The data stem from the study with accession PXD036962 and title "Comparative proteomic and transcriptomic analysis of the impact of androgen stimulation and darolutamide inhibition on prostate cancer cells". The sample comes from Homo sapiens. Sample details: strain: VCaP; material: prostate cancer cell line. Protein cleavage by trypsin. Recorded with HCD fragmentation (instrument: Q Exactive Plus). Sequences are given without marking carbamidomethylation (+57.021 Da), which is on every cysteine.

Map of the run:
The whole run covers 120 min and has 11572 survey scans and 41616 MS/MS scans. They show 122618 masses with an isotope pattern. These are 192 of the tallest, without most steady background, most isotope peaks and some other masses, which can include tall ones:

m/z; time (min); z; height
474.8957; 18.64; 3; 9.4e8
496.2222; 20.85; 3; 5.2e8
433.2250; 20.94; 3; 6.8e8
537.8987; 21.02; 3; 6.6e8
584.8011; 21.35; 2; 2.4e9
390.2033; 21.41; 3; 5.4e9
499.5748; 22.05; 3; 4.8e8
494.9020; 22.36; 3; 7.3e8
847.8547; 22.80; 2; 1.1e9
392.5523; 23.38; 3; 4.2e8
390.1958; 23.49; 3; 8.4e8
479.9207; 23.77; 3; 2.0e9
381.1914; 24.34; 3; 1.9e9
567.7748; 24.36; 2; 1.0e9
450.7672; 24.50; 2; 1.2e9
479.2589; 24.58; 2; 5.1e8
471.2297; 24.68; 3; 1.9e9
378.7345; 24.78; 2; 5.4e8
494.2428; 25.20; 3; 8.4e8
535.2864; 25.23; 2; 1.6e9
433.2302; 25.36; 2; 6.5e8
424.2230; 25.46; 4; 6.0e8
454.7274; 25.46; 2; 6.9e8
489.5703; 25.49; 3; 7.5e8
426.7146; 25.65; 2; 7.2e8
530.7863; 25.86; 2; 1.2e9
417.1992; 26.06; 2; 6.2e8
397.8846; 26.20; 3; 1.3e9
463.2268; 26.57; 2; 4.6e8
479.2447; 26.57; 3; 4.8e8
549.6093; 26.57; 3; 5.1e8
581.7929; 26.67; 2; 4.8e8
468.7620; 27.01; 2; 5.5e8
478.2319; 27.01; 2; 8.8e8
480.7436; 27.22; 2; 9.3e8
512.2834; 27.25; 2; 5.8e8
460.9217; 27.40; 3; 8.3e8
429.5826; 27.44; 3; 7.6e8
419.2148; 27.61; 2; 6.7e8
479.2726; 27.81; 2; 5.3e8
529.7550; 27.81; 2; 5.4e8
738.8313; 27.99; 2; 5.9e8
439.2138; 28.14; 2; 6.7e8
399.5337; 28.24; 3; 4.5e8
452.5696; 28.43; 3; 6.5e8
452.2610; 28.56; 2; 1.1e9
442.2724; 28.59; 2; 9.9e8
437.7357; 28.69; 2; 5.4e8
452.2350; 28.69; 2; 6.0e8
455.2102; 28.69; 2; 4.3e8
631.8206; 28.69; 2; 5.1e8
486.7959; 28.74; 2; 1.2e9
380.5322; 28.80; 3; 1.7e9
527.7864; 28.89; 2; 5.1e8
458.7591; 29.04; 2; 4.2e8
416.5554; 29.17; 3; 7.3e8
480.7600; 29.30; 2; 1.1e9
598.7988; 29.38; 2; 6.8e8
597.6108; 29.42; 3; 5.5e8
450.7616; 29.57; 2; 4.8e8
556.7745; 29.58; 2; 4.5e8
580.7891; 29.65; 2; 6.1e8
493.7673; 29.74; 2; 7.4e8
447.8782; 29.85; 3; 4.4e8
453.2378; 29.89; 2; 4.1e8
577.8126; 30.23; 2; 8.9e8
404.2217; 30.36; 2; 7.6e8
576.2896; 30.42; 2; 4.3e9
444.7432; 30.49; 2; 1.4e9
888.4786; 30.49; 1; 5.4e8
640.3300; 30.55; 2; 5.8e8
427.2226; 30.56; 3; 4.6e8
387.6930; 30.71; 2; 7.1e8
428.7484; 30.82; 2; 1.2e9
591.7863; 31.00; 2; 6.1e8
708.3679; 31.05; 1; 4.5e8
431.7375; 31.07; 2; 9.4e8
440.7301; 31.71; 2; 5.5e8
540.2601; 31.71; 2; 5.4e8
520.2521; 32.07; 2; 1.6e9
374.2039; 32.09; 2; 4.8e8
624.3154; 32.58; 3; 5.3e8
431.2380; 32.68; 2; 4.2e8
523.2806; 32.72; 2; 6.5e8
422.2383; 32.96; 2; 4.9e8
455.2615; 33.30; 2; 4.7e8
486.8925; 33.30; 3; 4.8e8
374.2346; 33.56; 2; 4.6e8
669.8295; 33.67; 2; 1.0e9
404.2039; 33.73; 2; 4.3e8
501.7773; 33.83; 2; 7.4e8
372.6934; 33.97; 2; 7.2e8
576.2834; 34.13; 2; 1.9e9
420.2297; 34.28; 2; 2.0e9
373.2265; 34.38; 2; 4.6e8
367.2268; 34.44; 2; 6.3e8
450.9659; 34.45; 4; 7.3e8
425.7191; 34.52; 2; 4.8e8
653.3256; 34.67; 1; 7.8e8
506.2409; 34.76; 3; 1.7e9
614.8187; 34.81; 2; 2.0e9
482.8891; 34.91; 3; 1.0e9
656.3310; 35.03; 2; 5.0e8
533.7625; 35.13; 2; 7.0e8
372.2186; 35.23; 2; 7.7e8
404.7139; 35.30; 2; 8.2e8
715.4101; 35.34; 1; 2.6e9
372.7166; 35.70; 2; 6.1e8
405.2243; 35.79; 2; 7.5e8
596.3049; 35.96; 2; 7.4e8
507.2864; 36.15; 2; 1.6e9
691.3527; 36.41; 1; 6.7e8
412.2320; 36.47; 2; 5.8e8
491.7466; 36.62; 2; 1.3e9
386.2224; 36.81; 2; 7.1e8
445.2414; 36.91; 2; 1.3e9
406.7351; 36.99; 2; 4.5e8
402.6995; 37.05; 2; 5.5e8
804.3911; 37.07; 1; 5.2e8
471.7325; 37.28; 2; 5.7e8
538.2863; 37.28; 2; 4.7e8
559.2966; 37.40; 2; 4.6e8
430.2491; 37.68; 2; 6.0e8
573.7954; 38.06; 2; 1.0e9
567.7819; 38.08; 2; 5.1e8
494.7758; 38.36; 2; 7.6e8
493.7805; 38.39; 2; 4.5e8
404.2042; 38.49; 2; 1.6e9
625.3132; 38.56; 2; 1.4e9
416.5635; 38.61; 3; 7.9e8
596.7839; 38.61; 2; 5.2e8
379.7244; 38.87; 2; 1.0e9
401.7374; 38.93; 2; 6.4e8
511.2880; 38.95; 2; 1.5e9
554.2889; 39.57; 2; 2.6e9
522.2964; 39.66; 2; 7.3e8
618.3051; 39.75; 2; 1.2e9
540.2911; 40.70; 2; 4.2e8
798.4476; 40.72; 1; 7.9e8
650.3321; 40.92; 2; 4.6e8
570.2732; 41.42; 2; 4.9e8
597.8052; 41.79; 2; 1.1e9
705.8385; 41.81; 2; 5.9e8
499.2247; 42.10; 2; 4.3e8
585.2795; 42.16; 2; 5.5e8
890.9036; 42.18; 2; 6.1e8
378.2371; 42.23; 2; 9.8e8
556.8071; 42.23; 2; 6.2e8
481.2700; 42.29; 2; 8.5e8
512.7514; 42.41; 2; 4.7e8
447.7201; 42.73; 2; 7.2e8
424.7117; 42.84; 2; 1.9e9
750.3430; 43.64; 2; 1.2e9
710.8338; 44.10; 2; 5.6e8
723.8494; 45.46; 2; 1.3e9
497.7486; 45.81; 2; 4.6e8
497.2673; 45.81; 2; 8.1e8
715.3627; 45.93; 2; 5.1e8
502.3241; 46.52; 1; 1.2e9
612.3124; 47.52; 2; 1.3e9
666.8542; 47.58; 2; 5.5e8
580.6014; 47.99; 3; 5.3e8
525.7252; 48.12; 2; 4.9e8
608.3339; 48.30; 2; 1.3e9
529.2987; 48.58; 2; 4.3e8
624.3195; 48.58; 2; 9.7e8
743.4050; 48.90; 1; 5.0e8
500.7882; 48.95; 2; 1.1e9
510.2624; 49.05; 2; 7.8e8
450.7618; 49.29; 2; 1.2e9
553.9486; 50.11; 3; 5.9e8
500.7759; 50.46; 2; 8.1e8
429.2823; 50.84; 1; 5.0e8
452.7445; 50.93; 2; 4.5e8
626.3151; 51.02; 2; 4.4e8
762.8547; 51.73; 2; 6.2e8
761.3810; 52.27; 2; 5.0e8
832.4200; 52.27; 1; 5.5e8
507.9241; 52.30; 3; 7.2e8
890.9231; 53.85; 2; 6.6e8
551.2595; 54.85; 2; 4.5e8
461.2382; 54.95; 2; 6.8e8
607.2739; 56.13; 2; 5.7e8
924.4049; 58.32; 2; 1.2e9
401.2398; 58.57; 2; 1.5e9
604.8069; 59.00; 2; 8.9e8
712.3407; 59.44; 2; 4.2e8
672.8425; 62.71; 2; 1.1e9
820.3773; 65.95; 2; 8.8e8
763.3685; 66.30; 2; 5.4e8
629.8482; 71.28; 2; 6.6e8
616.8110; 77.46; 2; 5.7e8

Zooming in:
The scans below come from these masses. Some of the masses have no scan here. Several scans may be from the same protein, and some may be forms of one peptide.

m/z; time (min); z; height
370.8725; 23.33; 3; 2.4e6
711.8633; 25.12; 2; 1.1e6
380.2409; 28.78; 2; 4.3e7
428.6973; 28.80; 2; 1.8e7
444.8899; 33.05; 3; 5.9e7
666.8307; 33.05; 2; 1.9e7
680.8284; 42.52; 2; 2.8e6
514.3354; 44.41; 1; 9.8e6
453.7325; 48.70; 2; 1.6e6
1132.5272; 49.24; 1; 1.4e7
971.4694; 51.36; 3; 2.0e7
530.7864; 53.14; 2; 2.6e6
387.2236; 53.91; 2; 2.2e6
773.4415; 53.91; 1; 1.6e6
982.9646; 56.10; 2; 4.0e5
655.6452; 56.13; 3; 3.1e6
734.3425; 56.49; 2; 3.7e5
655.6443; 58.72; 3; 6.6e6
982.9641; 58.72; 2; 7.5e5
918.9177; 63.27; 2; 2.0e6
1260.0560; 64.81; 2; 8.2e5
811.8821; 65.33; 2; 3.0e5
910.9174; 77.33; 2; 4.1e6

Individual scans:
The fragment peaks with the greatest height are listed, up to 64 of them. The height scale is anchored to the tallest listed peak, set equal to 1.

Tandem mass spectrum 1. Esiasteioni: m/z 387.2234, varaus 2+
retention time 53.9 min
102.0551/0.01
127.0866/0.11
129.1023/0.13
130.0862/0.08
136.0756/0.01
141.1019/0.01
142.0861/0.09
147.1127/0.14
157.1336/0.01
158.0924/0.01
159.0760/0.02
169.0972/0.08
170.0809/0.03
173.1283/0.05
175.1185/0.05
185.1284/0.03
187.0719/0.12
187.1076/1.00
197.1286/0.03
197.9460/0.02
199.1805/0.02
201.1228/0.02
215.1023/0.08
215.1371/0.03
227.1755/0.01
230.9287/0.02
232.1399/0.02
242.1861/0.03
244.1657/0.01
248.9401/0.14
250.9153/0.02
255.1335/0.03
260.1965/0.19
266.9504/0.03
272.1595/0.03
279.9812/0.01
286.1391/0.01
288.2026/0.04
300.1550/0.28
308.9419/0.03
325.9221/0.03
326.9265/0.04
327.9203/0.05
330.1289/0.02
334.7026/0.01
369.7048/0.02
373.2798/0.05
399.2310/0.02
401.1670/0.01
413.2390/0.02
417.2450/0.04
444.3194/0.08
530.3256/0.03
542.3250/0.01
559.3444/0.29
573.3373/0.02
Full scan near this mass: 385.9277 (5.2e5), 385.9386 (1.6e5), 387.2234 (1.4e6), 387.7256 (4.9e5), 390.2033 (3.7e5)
Top candidate: DVDALLK [near certain]
From: Transcriptional adapter 3 (TADA3, O75528)
Annotated peaks: 129.10 (y1-H2O), 130.09 (y1-NH3), 147.11 (y1), 157.13 (int(AL-CO)), 159.08 (int(DA-CO)), 185.13 (int(AL)), 187.07 (int(DA)), 187.11 (a2), 199.18 (int(LL-CO)), 215.10 (b2), 227.18 (int(LL)), 242.19 (y2-H2O), 260.20 (y2), 286.14 (int(VDA)), 300.16 (int(DAL)), 330.13 (b3), 373.28 (y3), 401.17 (b4), 413.24 (int(DALL)), 444.32 (y4), 559.34 (y5)

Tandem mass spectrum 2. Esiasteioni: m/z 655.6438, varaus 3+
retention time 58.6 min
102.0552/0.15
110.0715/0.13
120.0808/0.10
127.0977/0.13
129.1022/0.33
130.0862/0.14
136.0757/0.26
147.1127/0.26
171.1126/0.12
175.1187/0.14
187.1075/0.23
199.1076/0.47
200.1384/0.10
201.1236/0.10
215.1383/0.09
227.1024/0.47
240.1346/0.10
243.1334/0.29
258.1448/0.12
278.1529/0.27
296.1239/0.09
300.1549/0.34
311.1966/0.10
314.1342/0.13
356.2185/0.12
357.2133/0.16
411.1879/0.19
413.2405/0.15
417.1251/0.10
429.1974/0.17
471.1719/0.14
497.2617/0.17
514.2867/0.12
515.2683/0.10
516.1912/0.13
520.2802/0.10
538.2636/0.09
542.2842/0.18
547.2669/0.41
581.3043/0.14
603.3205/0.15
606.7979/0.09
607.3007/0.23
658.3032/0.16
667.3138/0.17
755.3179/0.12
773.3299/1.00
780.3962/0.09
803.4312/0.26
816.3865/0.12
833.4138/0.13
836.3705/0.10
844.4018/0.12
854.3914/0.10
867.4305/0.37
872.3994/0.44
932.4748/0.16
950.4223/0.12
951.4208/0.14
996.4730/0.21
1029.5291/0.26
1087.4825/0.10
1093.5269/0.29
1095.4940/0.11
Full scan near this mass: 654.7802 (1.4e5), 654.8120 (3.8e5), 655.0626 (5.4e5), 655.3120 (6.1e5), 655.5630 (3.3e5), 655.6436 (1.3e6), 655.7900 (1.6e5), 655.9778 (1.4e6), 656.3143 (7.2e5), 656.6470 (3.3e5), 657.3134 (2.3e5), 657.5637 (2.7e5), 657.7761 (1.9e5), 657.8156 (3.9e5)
Top candidate: KEVEGDDVPESIM[+15.9949]LEMK [near certain]
From: Heterogeneous nuclear ribonucleoprotein U-like protein 2 (HNRNPUL2, Q1KMD3)
Annotated peaks: 102.06 (imm E), 129.10 (y1-H2O), 130.09 (y1-NH3), 147.11 (y1), 240.13 (b2-H2O), 258.14 (b2), 278.15 (y2), 296.12 (int(PES-H2O)), 314.13 (int(PES)), 357.21 (b3), 417.13 (int(EGDD)), 515.27 (y9-CH4SO²⁺), 520.28 (y4), 538.26 (y9-H2O²⁺), 547.27 (y9²⁺), 603.32 (y5-CH4SO), 658.30 (b6), 667.31 (y5), 755.32 (b7-H2O), 773.33 (b7), 780.40 (y6), 803.43 (y7-CH4SO), 844.40 (a8), 854.39 (y15²⁺), 867.43 (y7), 872.40 (b8), 932.47 (y8-CH4SO), 996.47 (y8), 1029.53 (y9-CH4SO), 1093.53 (y9)

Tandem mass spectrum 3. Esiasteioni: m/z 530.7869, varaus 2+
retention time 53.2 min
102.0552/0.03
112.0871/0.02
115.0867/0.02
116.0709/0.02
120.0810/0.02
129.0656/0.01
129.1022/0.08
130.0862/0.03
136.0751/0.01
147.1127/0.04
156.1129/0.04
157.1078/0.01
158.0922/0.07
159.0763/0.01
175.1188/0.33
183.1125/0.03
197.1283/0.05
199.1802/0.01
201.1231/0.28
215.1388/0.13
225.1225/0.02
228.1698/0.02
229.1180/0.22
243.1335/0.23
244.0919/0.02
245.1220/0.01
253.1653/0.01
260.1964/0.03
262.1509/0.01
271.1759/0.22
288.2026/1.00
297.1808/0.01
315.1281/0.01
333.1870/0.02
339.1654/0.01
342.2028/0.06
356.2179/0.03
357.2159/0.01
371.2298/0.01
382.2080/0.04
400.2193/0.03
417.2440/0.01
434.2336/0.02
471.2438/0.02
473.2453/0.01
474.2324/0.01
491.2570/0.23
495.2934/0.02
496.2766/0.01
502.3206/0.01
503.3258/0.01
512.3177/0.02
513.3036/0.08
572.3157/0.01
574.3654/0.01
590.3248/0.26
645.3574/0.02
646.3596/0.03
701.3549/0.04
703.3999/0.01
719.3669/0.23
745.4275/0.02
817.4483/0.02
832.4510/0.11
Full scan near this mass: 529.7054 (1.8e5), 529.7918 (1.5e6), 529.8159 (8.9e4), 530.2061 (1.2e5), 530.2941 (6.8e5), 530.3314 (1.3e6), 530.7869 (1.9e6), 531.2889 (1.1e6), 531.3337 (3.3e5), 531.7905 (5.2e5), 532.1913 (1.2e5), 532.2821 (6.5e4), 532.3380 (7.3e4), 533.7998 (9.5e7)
Top candidate: DLLEVGTASR [near certain]
From: Kinesin-like protein KIF7 (KIF7, Q2M1P5)
Annotated peaks: 102.06 (imm E), 112.09 (imm R-NH3), 157.11 (y1-H2O), 158.09 (y1-NH3), 159.08 (int(GT)), 175.12 (y1), 201.12 (a2), 215.14 (int(LE-CO)), 225.12 (int(LE-H2O)), 229.12 (b2), 243.13 (int(LE)), 245.12 (y2-NH3), 262.15 (y2), 333.19 (y3), 342.20 (b3), 356.22 (int(LLE)), 434.23 (y4), 471.24 (b4), 473.25 (y5-H2O), 474.23 (y5-NH3), 491.26 (y5), 572.32 (y6-H2O), 590.32 (y6), 701.35 (y7-H2O), 719.37 (y7), 832.45 (y8)

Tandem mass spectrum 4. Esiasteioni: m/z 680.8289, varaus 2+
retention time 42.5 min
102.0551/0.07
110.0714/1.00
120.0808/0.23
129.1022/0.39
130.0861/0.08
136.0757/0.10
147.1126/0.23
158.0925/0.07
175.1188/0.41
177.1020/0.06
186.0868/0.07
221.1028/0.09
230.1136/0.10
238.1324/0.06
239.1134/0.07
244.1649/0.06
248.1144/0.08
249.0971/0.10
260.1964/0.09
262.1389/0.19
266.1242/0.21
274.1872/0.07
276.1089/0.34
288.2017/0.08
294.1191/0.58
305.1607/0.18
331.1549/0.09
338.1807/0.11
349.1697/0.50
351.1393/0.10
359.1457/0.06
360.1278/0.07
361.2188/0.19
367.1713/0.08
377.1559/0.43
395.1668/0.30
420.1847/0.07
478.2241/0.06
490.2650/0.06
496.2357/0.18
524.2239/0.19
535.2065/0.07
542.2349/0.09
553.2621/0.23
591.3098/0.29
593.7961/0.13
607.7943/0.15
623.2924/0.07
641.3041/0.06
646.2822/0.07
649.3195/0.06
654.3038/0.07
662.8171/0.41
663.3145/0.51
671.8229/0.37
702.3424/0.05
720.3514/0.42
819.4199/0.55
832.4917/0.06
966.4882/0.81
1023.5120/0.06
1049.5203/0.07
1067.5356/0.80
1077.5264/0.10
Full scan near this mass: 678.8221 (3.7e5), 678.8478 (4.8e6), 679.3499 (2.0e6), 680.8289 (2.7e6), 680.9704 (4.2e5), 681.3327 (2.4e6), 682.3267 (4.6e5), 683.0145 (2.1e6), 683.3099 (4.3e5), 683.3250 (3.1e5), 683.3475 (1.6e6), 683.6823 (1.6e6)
Top candidate: [+27.9949]-QHTFVETESVR [very likely]
From: Coatomer subunit delta (ARCN1, P48444)
Annotated peaks: 102.06 (imm E), 110.07 (imm H), 120.08 (imm F), 158.09 (y1-NH3), 175.12 (y1), 221.10 (int(HT-H2O)), 239.11 (int(HT)), 266.12 (a2), 274.19 (y2), 276.11 (b2-H2O), 294.12 (b2), 361.22 (y3), 367.17 (a3), 377.16 (b3-H2O), 395.17 (b3), 490.27 (y4), 524.22 (b4-H2O), 542.23 (b4), 591.31 (y5), 593.80 (y10-H2O²⁺), 623.29 (b5-H2O), 641.30 (b5), 671.82 (prec-H2O²⁺), 702.34 (y6-H2O), 720.35 (y6), 819.42 (y7), 966.49 (y8), 1049.52 (y9-H2O), 1067.54 (y9)

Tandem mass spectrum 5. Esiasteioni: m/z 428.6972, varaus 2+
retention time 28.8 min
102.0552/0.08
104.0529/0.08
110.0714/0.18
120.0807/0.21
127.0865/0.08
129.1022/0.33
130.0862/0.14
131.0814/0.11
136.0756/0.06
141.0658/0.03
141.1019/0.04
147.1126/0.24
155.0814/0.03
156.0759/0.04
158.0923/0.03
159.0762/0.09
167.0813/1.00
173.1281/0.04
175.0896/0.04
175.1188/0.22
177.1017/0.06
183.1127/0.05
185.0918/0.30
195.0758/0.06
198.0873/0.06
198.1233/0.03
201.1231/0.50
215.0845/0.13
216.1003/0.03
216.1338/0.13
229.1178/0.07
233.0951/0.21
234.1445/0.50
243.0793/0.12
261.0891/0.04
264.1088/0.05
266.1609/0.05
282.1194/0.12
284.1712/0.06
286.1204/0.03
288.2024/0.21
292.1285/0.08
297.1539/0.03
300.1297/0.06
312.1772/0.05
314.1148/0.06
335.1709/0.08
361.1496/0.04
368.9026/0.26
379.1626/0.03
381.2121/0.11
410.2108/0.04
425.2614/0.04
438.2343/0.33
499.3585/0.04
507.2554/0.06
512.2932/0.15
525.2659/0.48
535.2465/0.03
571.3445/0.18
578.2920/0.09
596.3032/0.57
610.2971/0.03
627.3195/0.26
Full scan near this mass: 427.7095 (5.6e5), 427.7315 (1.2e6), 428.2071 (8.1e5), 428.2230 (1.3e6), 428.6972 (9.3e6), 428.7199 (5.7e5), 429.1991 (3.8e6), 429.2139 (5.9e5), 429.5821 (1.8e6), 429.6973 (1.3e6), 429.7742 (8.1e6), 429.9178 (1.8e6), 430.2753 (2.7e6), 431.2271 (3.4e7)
Top candidate: EMASGFSK [near certain]
From: Membrane-bound acylglycerophosphatidylinositol O-acyltransferase MBOAT7 (MBOAT7, Q96N66)
Annotated peaks: 102.06 (a1), 104.05 (imm M), 120.08 (imm F), 129.10 (y1-H2O), 130.09 (y1-NH3), 147.11 (y1), 216.13 (y2-H2O), 233.10 (a2), 234.14 (y2), 243.08 (b2-H2O), 261.09 (b2), 292.13 (int(SGF)), 314.11 (b3-H2O), 379.16 (int(SGFS)), 381.21 (y3), 438.23 (y4), 507.26 (y5-H2O), 525.27 (y5), 578.29 (y6-H2O), 596.30 (y6)

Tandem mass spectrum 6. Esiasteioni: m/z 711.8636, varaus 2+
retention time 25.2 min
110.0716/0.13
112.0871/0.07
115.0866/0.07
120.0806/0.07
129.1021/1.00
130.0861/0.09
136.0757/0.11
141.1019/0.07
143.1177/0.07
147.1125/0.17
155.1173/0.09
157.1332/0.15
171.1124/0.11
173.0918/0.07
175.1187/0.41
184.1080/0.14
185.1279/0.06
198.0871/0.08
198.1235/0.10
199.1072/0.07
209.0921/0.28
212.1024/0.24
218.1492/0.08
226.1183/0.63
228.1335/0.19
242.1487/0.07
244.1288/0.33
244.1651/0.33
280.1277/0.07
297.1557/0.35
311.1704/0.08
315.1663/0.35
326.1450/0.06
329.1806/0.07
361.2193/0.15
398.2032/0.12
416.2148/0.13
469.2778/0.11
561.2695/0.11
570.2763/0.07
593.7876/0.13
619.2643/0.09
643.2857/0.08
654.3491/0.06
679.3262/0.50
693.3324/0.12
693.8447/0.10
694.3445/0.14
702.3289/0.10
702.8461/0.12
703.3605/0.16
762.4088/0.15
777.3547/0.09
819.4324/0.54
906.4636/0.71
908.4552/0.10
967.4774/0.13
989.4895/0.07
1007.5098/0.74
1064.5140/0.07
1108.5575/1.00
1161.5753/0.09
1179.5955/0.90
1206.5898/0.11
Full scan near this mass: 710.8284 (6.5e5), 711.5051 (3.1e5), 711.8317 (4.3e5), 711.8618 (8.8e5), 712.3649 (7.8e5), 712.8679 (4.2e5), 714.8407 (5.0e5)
Top candidate: DKATTSGSNSISVR [near certain]
From: Ankyrin repeat and LEM domain-containing protein 2 (ANKLE2, Q86XL3)
Annotated peaks: 112.09 (imm R-NH3), 173.09 (int(AT)), 175.12 (y1), 226.12 (b2-H2O), 244.13 (b2), 297.16 (b3-H2O), 315.17 (b3), 361.22 (y3), 398.20 (b4-H2O), 416.21 (b4), 654.35 (y13²⁺), 762.41 (y7), 819.43 (y8), 906.46 (y9), 1007.51 (y10), 1108.56 (y11), 1161.58 (y12-H2O), 1179.60 (y12)

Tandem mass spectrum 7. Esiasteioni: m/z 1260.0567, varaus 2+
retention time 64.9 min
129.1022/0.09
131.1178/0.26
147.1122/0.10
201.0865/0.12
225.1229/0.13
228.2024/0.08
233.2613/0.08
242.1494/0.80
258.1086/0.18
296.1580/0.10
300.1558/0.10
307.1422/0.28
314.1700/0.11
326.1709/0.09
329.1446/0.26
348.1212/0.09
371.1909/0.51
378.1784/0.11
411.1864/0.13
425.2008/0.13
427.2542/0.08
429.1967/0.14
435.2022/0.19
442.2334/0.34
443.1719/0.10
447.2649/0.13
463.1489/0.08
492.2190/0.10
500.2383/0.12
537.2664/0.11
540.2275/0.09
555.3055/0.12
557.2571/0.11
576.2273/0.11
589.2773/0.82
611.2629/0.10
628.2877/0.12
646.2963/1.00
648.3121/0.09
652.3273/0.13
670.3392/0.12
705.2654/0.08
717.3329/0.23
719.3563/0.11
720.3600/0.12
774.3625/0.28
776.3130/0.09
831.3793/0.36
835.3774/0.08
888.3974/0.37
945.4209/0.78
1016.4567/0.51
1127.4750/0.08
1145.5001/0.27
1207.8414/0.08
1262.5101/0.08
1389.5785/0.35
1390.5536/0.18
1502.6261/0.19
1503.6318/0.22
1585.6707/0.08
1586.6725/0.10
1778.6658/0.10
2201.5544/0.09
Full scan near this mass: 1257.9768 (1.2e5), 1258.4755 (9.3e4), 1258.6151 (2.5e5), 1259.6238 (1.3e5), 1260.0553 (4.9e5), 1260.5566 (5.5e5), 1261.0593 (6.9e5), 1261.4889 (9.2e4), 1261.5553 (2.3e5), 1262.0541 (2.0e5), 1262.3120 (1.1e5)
Top candidate: LQEALDAEM[+15.9949]LEDEAGGGGAGPGGACK [near certain]
From: Heterogeneous nuclear ribonucleoprotein U-like protein 2 (HNRNPUL2, Q1KMD3)
Annotated peaks: 129.10 (y1-H2O), 147.11 (y1), 201.09 (int(EA)), 225.12 (b2-NH3), 242.15 (b2), 258.11 (int(QE)), 296.16 (int(EAL-H2O)), 300.16 (int(ALD)), 307.14 (y2), 314.17 (int(EAL)), 329.14 (int(QEA)), 348.12 (int(AEM[+15.9949])), 371.19 (b3), 378.18 (y3), 425.20 (b4-NH3), 429.20 (int(EALD)), 435.20 (y4), 442.23 (b4), 443.17 (int(PGGAC)), 463.15 (int(DAEM[+15.9949])), 492.22 (y5), 555.31 (b5), 589.28 (y6), 646.30 (y7), 652.33 (b6-H2O), 670.34 (b6), 717.33 (y8), 774.36 (y9), 831.38 (y10), 888.40 (y11), 945.42 (y12), 1016.46 (y13), 1127.48 (y14-H2O), 1145.50 (y14), 1389.58 (y16), 1503.63 (b13)

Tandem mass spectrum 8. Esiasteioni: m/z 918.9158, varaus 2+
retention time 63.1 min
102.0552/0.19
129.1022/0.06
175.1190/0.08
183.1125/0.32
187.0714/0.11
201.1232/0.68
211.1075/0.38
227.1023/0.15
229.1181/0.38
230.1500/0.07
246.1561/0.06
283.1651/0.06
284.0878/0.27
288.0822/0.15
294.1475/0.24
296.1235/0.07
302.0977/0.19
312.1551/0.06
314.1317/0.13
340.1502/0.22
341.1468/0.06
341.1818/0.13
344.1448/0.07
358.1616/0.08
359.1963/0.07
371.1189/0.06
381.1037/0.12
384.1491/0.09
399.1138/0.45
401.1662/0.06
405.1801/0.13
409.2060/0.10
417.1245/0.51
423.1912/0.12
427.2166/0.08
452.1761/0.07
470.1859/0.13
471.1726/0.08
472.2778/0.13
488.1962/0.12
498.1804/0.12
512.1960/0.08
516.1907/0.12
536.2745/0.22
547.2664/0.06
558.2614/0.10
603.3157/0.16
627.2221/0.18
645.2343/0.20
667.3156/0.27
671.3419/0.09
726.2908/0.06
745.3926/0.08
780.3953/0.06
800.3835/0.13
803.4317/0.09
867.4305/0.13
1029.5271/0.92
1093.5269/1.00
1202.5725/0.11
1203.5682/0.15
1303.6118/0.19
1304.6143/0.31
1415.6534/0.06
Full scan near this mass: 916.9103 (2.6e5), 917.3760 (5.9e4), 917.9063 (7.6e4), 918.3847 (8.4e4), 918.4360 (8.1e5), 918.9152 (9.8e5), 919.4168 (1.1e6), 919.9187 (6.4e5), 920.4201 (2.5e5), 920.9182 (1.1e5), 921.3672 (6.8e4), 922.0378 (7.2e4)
Relative to scan 2, this peptide measures about 128.09 Da lighter. The peaks in common include scan 2's y5, y6, y7, y9 and y9²⁺. Moved by the same mass: that scan's b3 to 229.12 (b2 here), b7 to 645.23 (b6 here).
Top candidate: EVEGDDVPESIMLEM[+15.9949]K [near certain]
From: Heterogeneous nuclear ribonucleoprotein U-like protein 2 (HNRNPUL2, Q1KMD3)
Annotated peaks: 102.06 (a1), 129.10 (y1-H2O), 187.07 (int(EG)), 201.12 (a2), 211.11 (b2-H2O), 227.10 (int(PE)), 229.12 (b2), 230.15 (y2-CH4SO), 284.09 (int(EGD-H2O)), 288.08 (int(GDD)), 294.15 (y2), 296.12 (int(PES-H2O)), 302.10 (int(EGD)), 312.16 (int(DVP)), 314.13 (int(PES)), 340.15 (b3-H2O), 358.16 (b3), 401.17 (int(VEGD)), 405.18 (y3-H2O), 417.12 (int(EGDD)), 423.19 (y3), 427.22 (int(PESI)), 472.28 (y4-CH4SO), 512.20 (b5-H2O), 536.27 (y4), 547.27 (y9²⁺), 558.26 (int(PESIM)), 603.32 (y5-CH4SO), 627.22 (b6-H2O), 645.23 (b6), 667.32 (y5), 671.34 (int(PESIML)), 726.29 (b7-H2O), 780.40 (y6), 803.43 (y7-CH4SO), 867.43 (y7), 1029.53 (y9-CH4SO), 1093.53 (y9)

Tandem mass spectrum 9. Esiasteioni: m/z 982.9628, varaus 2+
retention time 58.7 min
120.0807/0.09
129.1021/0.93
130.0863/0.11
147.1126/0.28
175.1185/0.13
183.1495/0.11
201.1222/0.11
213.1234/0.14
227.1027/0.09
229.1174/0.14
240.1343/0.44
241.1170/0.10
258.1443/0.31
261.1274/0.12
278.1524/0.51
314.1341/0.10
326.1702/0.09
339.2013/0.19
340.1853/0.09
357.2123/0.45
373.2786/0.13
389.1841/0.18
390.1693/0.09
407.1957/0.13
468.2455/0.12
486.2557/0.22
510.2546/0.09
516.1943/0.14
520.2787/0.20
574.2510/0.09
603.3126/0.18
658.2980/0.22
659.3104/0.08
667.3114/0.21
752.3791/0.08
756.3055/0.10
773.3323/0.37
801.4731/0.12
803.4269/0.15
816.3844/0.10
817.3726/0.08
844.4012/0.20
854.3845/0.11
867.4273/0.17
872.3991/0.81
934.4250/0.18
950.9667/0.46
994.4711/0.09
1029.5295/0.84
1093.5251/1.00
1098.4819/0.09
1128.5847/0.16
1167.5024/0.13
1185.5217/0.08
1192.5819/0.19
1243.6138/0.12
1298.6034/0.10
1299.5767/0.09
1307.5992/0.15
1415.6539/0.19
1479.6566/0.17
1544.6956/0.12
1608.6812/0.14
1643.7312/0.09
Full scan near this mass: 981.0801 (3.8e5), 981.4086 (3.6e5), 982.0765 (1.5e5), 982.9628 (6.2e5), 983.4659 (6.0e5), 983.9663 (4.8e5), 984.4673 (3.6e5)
The same neutral mass as scan 2, at another charge and at about the same time. Shared peaks include scan 2's b8, y1, y2, y4, y5, y7, y9 and y15²⁺.
Top candidate: KEVEGDDVPESIM[+15.9949]LEMK [near certain]
From: Heterogeneous nuclear ribonucleoprotein U-like protein 2 (HNRNPUL2, Q1KMD3)
Annotated peaks: 129.10 (y1-H2O), 130.09 (y1-NH3), 147.11 (y1), 201.12 (int(SI)), 227.10 (int(PE)), 229.12 (int(EV)), 240.13 (b2-H2O), 241.12 (b2-NH3), 258.14 (b2), 261.13 (y2-NH3), 278.15 (y2), 314.13 (int(PES)), 326.17 (int(VPE)), 339.20 (b3-H2O), 340.19 (b3-NH3), 357.21 (b3), 389.18 (y3-H2O), 390.17 (y3-NH3), 407.20 (y3), 468.25 (b4-H2O), 486.26 (b4), 520.28 (y4), 574.25 (int(PESIM[+15.9949])), 603.31 (y5-CH4SO), 658.30 (b6), 667.31 (y5), 756.31 (b7-NH3), 773.33 (b7), 803.43 (y7-CH4SO), 844.40 (b15²⁺), 854.38 (y15²⁺), 867.43 (y7), 872.40 (b8), 950.97 (prec-CH4SO²⁺), 1029.53 (y9-CH4SO), 1093.53 (y9), 1098.48 (b10), 1167.50 (b11-H2O), 1185.52 (b11), 1192.58 (y10), 1243.61 (y11-CH4SO), 1298.60 (b12), 1307.60 (y11), 1479.66 (y13), 1608.68 (y14)

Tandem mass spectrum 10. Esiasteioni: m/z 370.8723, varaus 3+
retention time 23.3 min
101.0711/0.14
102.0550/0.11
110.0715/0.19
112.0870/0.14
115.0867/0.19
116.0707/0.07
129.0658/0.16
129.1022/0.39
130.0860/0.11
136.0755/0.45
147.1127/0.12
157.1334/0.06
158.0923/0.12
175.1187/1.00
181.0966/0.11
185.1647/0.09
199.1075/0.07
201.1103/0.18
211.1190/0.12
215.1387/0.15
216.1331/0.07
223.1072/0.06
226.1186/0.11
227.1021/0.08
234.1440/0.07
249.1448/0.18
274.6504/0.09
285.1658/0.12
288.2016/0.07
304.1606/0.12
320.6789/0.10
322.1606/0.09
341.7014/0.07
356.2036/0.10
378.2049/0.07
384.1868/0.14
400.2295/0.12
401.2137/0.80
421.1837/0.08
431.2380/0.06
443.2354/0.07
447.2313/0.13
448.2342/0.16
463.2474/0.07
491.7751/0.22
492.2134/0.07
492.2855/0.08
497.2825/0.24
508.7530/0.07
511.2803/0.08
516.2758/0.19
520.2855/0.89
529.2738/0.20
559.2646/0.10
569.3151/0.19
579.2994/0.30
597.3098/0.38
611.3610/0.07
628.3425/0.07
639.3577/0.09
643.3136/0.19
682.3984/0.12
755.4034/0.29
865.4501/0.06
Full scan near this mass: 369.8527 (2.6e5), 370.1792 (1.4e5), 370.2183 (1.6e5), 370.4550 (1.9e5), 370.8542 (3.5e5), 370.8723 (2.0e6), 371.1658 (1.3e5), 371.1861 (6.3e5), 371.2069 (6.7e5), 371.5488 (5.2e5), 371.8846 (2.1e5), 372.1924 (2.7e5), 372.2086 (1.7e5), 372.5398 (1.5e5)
Top candidate: AGARPGSLPER [near certain]
From: Kinesin-like protein KIF7 (KIF7, Q2M1P5)
Annotated peaks: 101.07 (a2), 102.06 (imm E), 112.09 (imm R-NH3), 129.07 (b2), 158.09 (y1-NH3), 175.12 (y1), 199.11 (int(PE-CO)), 201.11 (y3²⁺), 227.10 (int(PE)), 285.17 (int(GAR)), 304.16 (y2), 356.20 (b4), 378.20 (y7²⁺), 384.19 (y3-NH3), 401.21 (y3), 491.78 (y9²⁺), 511.28 (y10-H2O²⁺), 520.29 (y10²⁺), 569.32 (a7), 579.30 (b7-H2O), 597.31 (b7), 755.40 (y7)

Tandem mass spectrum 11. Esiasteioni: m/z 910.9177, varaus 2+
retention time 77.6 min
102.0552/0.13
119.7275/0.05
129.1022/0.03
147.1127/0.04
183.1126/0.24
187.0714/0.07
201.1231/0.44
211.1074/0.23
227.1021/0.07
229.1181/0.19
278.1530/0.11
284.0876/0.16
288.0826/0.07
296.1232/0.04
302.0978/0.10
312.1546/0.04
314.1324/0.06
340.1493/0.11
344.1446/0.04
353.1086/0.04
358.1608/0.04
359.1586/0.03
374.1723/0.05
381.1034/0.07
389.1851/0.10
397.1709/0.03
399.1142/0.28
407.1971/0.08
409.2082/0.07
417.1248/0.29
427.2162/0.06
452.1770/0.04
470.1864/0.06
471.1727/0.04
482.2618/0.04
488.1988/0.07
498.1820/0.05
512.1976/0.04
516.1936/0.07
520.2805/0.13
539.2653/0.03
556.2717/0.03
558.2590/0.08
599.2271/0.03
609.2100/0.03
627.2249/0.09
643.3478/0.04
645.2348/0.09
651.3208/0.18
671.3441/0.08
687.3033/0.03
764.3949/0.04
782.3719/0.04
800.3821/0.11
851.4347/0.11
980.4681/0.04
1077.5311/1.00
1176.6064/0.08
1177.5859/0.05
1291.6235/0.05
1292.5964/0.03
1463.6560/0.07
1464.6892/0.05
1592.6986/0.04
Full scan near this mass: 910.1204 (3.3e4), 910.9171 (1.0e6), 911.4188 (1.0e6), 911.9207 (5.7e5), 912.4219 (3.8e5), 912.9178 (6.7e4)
Against scan 8, the neutral mass is about 16.00 Da lighter. Recurring here: that scan's b2, b3 and b6. Moved by the same mass: that scan's y2 to 278.15, y3 to 407.20, y4 to 520.28, y5 to 651.32, y6 to 764.39.
Top candidate: EVEGDDVPESIMLEMK [near certain]
From: Heterogeneous nuclear ribonucleoprotein U-like protein 2 (HNRNPUL2, Q1KMD3)
Annotated peaks: 102.06 (a1), 129.10 (y1-H2O), 147.11 (y1), 187.07 (int(EG)), 201.12 (a2), 211.11 (b2-H2O), 227.10 (int(PE)), 229.12 (b2), 278.15 (y2), 284.09 (int(EGD-H2O)), 288.08 (int(GDD)), 296.12 (int(PES-H2O)), 302.10 (int(EGD)), 312.15 (int(DVP)), 314.13 (int(PES)), 340.15 (b3-H2O), 358.16 (b3), 374.17 (int(MLE)), 389.19 (y3-H2O), 397.17 (b4-H2O), 407.20 (y3), 417.12 (int(EGDD)), 427.22 (int(PESI)), 512.20 (b5-H2O), 520.28 (y4), 539.27 (y9²⁺), 558.26 (int(PESIM)), 627.22 (b6-H2O), 645.23 (b6), 651.32 (y5), 671.34 (int(PESIML)), 764.39 (y6), 851.43 (y7), 980.47 (y8), 1077.53 (y9), 1176.61 (y10), 1291.62 (y11), 1592.70 (y14)

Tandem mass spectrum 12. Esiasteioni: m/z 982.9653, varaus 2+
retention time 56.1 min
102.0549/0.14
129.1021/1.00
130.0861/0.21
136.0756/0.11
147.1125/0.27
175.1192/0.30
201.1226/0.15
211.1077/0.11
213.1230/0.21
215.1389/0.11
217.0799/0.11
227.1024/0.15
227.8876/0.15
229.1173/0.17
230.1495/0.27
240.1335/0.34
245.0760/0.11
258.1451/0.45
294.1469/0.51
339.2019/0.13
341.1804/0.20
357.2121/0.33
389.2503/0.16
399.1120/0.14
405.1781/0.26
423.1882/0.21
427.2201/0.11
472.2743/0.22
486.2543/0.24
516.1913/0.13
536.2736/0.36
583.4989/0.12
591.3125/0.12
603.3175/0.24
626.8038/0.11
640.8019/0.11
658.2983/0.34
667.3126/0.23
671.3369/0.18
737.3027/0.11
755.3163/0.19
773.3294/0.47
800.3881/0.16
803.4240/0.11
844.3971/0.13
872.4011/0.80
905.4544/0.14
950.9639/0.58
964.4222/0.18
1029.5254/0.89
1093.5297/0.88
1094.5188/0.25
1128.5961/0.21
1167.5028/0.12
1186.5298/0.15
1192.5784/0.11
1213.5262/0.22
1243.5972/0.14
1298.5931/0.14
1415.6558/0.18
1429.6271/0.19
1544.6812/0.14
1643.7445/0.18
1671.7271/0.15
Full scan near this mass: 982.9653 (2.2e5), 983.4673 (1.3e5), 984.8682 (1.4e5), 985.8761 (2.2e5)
The same precursor as scan 9, but 3 min earlier. A modification may sit on another residue here, which would move the fragments between the two sites. The peaks in common include scan 9's b6, b7, b8, b12, y1, y5, y9 and y10.
Top candidate: KEVEGDDVPESIMLEM[+15.9949]K [near certain]
From: Heterogeneous nuclear ribonucleoprotein U-like protein 2 (HNRNPUL2, Q1KMD3)
Annotated peaks: 102.05 (imm E), 129.10 (y1-H2O), 130.09 (y1-NH3), 147.11 (y1), 201.12 (int(SI)), 211.11 (int(EV-H2O)), 217.08 (int(ES)), 227.10 (int(PE)), 229.12 (int(EV)), 230.15 (a2), 240.13 (b2-H2O), 258.15 (b2), 294.15 (y2), 339.20 (b3-H2O), 357.21 (b3), 405.18 (y3-H2O), 423.19 (y3), 427.22 (int(PESI)), 472.27 (y4-CH4SO), 486.25 (b4), 536.27 (y4), 603.32 (y5-CH4SO), 640.80 (b12-H2O²⁺), 658.30 (b6), 667.31 (y5), 671.34 (int(PESIML)), 755.32 (b7-H2O), 773.33 (b7), 844.40 (a8), 872.40 (b8), 950.96 (prec-CH4SO²⁺), 1029.53 (y9-CH4SO), 1093.53 (y9), 1128.60 (y10-CH4SO), 1167.50 (b11-H2O), 1192.58 (y10), 1298.59 (b12), 1429.63 (b13)

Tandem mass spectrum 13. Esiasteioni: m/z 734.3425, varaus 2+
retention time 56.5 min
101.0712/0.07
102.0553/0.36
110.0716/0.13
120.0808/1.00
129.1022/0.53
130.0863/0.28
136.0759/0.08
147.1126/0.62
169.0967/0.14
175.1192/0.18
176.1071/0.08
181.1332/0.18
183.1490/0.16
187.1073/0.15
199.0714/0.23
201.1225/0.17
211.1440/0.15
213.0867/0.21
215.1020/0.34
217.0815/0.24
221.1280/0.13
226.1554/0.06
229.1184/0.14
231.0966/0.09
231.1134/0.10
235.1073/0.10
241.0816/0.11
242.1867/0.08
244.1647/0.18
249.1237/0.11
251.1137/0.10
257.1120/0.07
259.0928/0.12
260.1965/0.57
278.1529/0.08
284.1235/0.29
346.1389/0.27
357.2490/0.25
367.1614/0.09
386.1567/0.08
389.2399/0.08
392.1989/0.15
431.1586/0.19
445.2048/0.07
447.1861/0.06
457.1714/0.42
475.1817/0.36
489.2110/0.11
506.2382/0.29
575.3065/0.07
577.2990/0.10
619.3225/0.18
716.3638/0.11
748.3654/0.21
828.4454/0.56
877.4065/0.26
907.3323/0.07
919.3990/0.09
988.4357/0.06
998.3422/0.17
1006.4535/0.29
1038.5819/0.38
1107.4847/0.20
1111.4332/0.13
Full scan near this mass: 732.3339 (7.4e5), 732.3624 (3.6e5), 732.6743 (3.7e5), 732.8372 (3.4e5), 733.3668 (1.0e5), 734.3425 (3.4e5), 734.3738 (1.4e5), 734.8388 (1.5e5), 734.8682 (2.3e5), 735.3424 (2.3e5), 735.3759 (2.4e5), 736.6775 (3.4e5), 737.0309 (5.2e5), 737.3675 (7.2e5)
Top candidate: [+27.9949]-DLEEDHACIPIK [likely]
From: Elongation factor 2 (EEF2, P13639), if the peptide is right
Annotated peaks: 102.06 (imm E), 110.07 (imm H), 129.10 (y1-H2O), 130.09 (y1-NH3), 147.11 (y1), 229.12 (a2), 242.19 (y2-H2O), 257.11 (b2), 260.20 (y2), 357.25 (y3), 386.16 (b3), 998.34 (b8), 1111.43 (b9)

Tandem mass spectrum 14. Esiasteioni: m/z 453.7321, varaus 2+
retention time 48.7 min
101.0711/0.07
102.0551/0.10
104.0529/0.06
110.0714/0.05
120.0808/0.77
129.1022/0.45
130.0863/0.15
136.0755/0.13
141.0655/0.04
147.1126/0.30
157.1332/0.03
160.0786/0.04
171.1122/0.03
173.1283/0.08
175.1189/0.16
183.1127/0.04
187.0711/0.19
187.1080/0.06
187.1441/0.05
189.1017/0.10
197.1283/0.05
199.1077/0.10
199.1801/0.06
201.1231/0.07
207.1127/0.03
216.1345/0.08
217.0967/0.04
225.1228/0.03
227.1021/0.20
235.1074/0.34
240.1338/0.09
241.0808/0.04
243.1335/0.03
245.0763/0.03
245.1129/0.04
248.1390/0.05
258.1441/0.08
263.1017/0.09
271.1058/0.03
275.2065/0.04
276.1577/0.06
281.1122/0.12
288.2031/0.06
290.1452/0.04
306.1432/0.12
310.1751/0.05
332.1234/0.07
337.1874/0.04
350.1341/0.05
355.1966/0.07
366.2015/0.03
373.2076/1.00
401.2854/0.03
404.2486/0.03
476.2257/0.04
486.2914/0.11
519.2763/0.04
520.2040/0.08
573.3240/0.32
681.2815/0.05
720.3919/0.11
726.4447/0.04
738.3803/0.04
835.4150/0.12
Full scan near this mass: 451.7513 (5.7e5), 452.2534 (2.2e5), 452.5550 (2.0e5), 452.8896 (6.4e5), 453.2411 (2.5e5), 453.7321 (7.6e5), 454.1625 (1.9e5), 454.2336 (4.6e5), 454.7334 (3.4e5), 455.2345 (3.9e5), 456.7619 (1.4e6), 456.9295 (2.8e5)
Top candidate: AN[+0.9840]FSLPEK [near certain]
From: Heterogeneous nuclear ribonucleoprotein U-like protein 2 (HNRNPUL2, Q1KMD3)
Annotated peaks: 102.06 (imm E), 120.08 (imm F), 129.10 (y1-H2O), 130.09 (y1-NH3), 147.11 (y1), 173.13 (int(SL-CO)), 183.11 (int(SL-H2O)), 187.07 (b2), 199.11 (int(PE-CO)), 201.12 (int(SL)), 207.11 (int(FS-CO)), 217.10 (int(FS-H2O)), 227.10 (int(PE)), 235.11 (int(FS)), 258.14 (y2-H2O), 263.10 (int(N[+0.9840]F)), 276.16 (y2), 306.14 (a3), 332.12 (int(N[+0.9840]FS-H2O)), 350.13 (int(N[+0.9840]FS)), 355.20 (y3-H2O), 373.21 (y3), 486.29 (y4), 573.32 (y5), 720.39 (y6), 835.42 (y7)

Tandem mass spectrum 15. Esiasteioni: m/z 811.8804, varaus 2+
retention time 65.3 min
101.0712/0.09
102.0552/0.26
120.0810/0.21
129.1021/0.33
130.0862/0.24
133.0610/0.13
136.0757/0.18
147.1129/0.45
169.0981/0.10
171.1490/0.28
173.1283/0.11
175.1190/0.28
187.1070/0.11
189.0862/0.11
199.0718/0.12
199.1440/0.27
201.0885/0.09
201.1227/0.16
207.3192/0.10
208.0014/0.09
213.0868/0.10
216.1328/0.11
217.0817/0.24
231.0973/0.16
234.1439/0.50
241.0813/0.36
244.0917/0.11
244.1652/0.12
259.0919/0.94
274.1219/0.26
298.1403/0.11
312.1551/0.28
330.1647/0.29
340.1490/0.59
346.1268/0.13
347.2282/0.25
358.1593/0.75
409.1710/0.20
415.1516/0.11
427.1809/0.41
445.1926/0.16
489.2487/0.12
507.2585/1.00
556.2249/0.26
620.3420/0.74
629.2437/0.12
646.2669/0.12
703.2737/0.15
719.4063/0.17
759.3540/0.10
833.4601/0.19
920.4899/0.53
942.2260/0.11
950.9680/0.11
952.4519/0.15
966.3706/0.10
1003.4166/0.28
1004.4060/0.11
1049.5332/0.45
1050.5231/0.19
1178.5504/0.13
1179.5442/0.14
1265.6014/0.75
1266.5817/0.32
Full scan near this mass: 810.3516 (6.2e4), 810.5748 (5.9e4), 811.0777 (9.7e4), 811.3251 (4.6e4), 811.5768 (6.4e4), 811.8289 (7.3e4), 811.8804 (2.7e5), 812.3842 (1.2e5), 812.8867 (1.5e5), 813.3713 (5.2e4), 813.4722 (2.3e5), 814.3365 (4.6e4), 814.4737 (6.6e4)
Top candidate: [+27.9949]-ETVSEESNVLCLSK [very likely]
From: Elongation factor 2 (EEF2, P13639)
Annotated peaks: 102.06 (imm E), 129.10 (y1-H2O), 130.09 (y1-NH3), 147.11 (y1), 169.10 (int(VS-H2O)), 173.13 (int(TV-CO)), 187.11 (int(VS)), 189.09 (int(SE-CO)), 199.07 (int(SE-H2O)), 201.12 (int(TV)), 216.13 (y2-H2O), 217.08 (int(SE)), 231.10 (a2), 234.14 (y2), 241.08 (b2-H2O), 259.09 (b2), 274.12 (int(LC)), 330.16 (a3), 340.15 (b3-H2O), 346.13 (int(SEE)), 347.23 (y3), 358.16 (b3), 427.18 (b4-H2O), 445.19 (b4), 489.25 (y4-H2O), 507.26 (y4), 556.22 (b5-H2O), 620.34 (y5), 703.27 (b6), 719.41 (y6), 833.46 (y7), 920.49 (y8), 1003.42 (b9), 1049.53 (y9), 1265.60 (y11)

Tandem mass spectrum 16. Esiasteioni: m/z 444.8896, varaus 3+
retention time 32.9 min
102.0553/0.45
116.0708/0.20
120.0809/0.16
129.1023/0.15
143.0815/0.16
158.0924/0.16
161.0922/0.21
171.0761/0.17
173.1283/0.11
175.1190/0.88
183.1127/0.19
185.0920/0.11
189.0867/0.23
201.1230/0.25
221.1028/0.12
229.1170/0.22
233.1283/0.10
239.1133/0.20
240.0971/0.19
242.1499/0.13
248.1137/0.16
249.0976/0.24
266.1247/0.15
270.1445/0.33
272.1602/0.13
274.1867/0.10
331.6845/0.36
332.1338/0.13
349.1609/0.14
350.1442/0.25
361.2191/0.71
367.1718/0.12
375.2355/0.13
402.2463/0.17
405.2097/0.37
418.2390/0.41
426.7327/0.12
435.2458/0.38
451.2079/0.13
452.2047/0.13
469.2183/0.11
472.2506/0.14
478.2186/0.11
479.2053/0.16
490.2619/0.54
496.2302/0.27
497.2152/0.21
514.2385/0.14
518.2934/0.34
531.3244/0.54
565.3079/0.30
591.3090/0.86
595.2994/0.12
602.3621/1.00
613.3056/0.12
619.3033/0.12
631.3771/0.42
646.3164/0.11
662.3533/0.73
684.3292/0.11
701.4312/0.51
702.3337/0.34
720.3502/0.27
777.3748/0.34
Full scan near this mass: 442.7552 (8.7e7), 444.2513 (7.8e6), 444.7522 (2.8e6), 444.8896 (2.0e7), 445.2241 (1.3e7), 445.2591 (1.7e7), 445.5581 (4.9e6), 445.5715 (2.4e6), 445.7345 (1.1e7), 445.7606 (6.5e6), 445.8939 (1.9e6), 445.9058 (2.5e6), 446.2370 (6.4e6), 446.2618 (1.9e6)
Relative to scan 4, the neutral mass is about 28.00 Da lighter. The peaks in common include scan 4's y1, y2, y3, y4, y5 and y6. Moved by the same mass: that scan's b2 to 266.12, b3 to 367.17, b4 to 514.24, b5 to 613.31.
Top candidate: QHTFVETESVR [near certain]
From: Coatomer subunit delta (ARCN1, P48444)
Annotated peaks: 102.06 (imm E), 120.08 (imm F), 158.09 (y1-NH3), 175.12 (y1), 248.11 (b2-H2O), 249.10 (b2-NH3), 266.12 (b2), 274.19 (y2), 349.16 (b3-H2O), 350.14 (b3-NH3), 361.22 (y3), 367.17 (b3), 472.25 (y4-H2O), 490.26 (y4), 496.23 (b4-H2O), 497.22 (b4-NH3), 514.24 (b4), 591.31 (y5), 595.30 (b5-H2O), 613.31 (b5), 702.33 (y6-H2O), 720.35 (y6)

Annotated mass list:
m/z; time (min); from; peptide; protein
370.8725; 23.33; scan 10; AGARPGSLPER; KIF7
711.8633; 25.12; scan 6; DKATTSGSNSISVR; ANKLE2
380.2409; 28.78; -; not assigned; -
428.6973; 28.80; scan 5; EMASGFSK; MBOAT7
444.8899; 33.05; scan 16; QHTFVETESVR; ARCN1
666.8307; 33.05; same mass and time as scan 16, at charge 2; QHTFVETESVR; ARCN1
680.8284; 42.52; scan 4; [+27.9949]-QHTFVETESVR; ARCN1
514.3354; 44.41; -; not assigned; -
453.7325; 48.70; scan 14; AN[+0.9840]FSLPEK; HNRNPUL2
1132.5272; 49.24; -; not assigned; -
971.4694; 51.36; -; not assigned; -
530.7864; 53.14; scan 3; DLLEVGTASR; KIF7
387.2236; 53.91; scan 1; DVDALLK; TADA3
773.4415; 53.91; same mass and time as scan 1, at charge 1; DVDALLK; TADA3
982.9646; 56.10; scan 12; KEVEGDDVPESIMLEM[+15.9949]K; HNRNPUL2
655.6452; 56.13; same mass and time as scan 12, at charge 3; KEVEGDDVPESIMLEM[+15.9949]K; HNRNPUL2
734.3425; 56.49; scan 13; [+27.9949]-DLEEDHACIPIK (uncertain); EEF2, if the peptide is right
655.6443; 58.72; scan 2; KEVEGDDVPESIM[+15.9949]LEMK; HNRNPUL2
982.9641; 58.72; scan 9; KEVEGDDVPESIM[+15.9949]LEMK; HNRNPUL2
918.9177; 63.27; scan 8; EVEGDDVPESIMLEM[+15.9949]K; HNRNPUL2
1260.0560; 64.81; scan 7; LQEALDAEM[+15.9949]LEDEAGGGGAGPGGACK; HNRNPUL2
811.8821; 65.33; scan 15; [+27.9949]-ETVSEESNVLCLSK; EEF2
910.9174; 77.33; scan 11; EVEGDDVPESIMLEMK; HNRNPUL2

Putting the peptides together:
- Scans 2, 7, 8, 9, 11, 12 and 14: 4 peptides of Heterogeneous nuclear ribonucleoprotein U-like protein 2 (HNRNPUL2, Q1KMD3). These scans cover residues 33-58 and 577-601 of its 747 residues.
- Scans 3 and 10: 2 peptides of Kinesin-like protein KIF7 (KIF7, Q2M1P5). These scans cover residues 155-164 and 651-661 of its 1343 residues.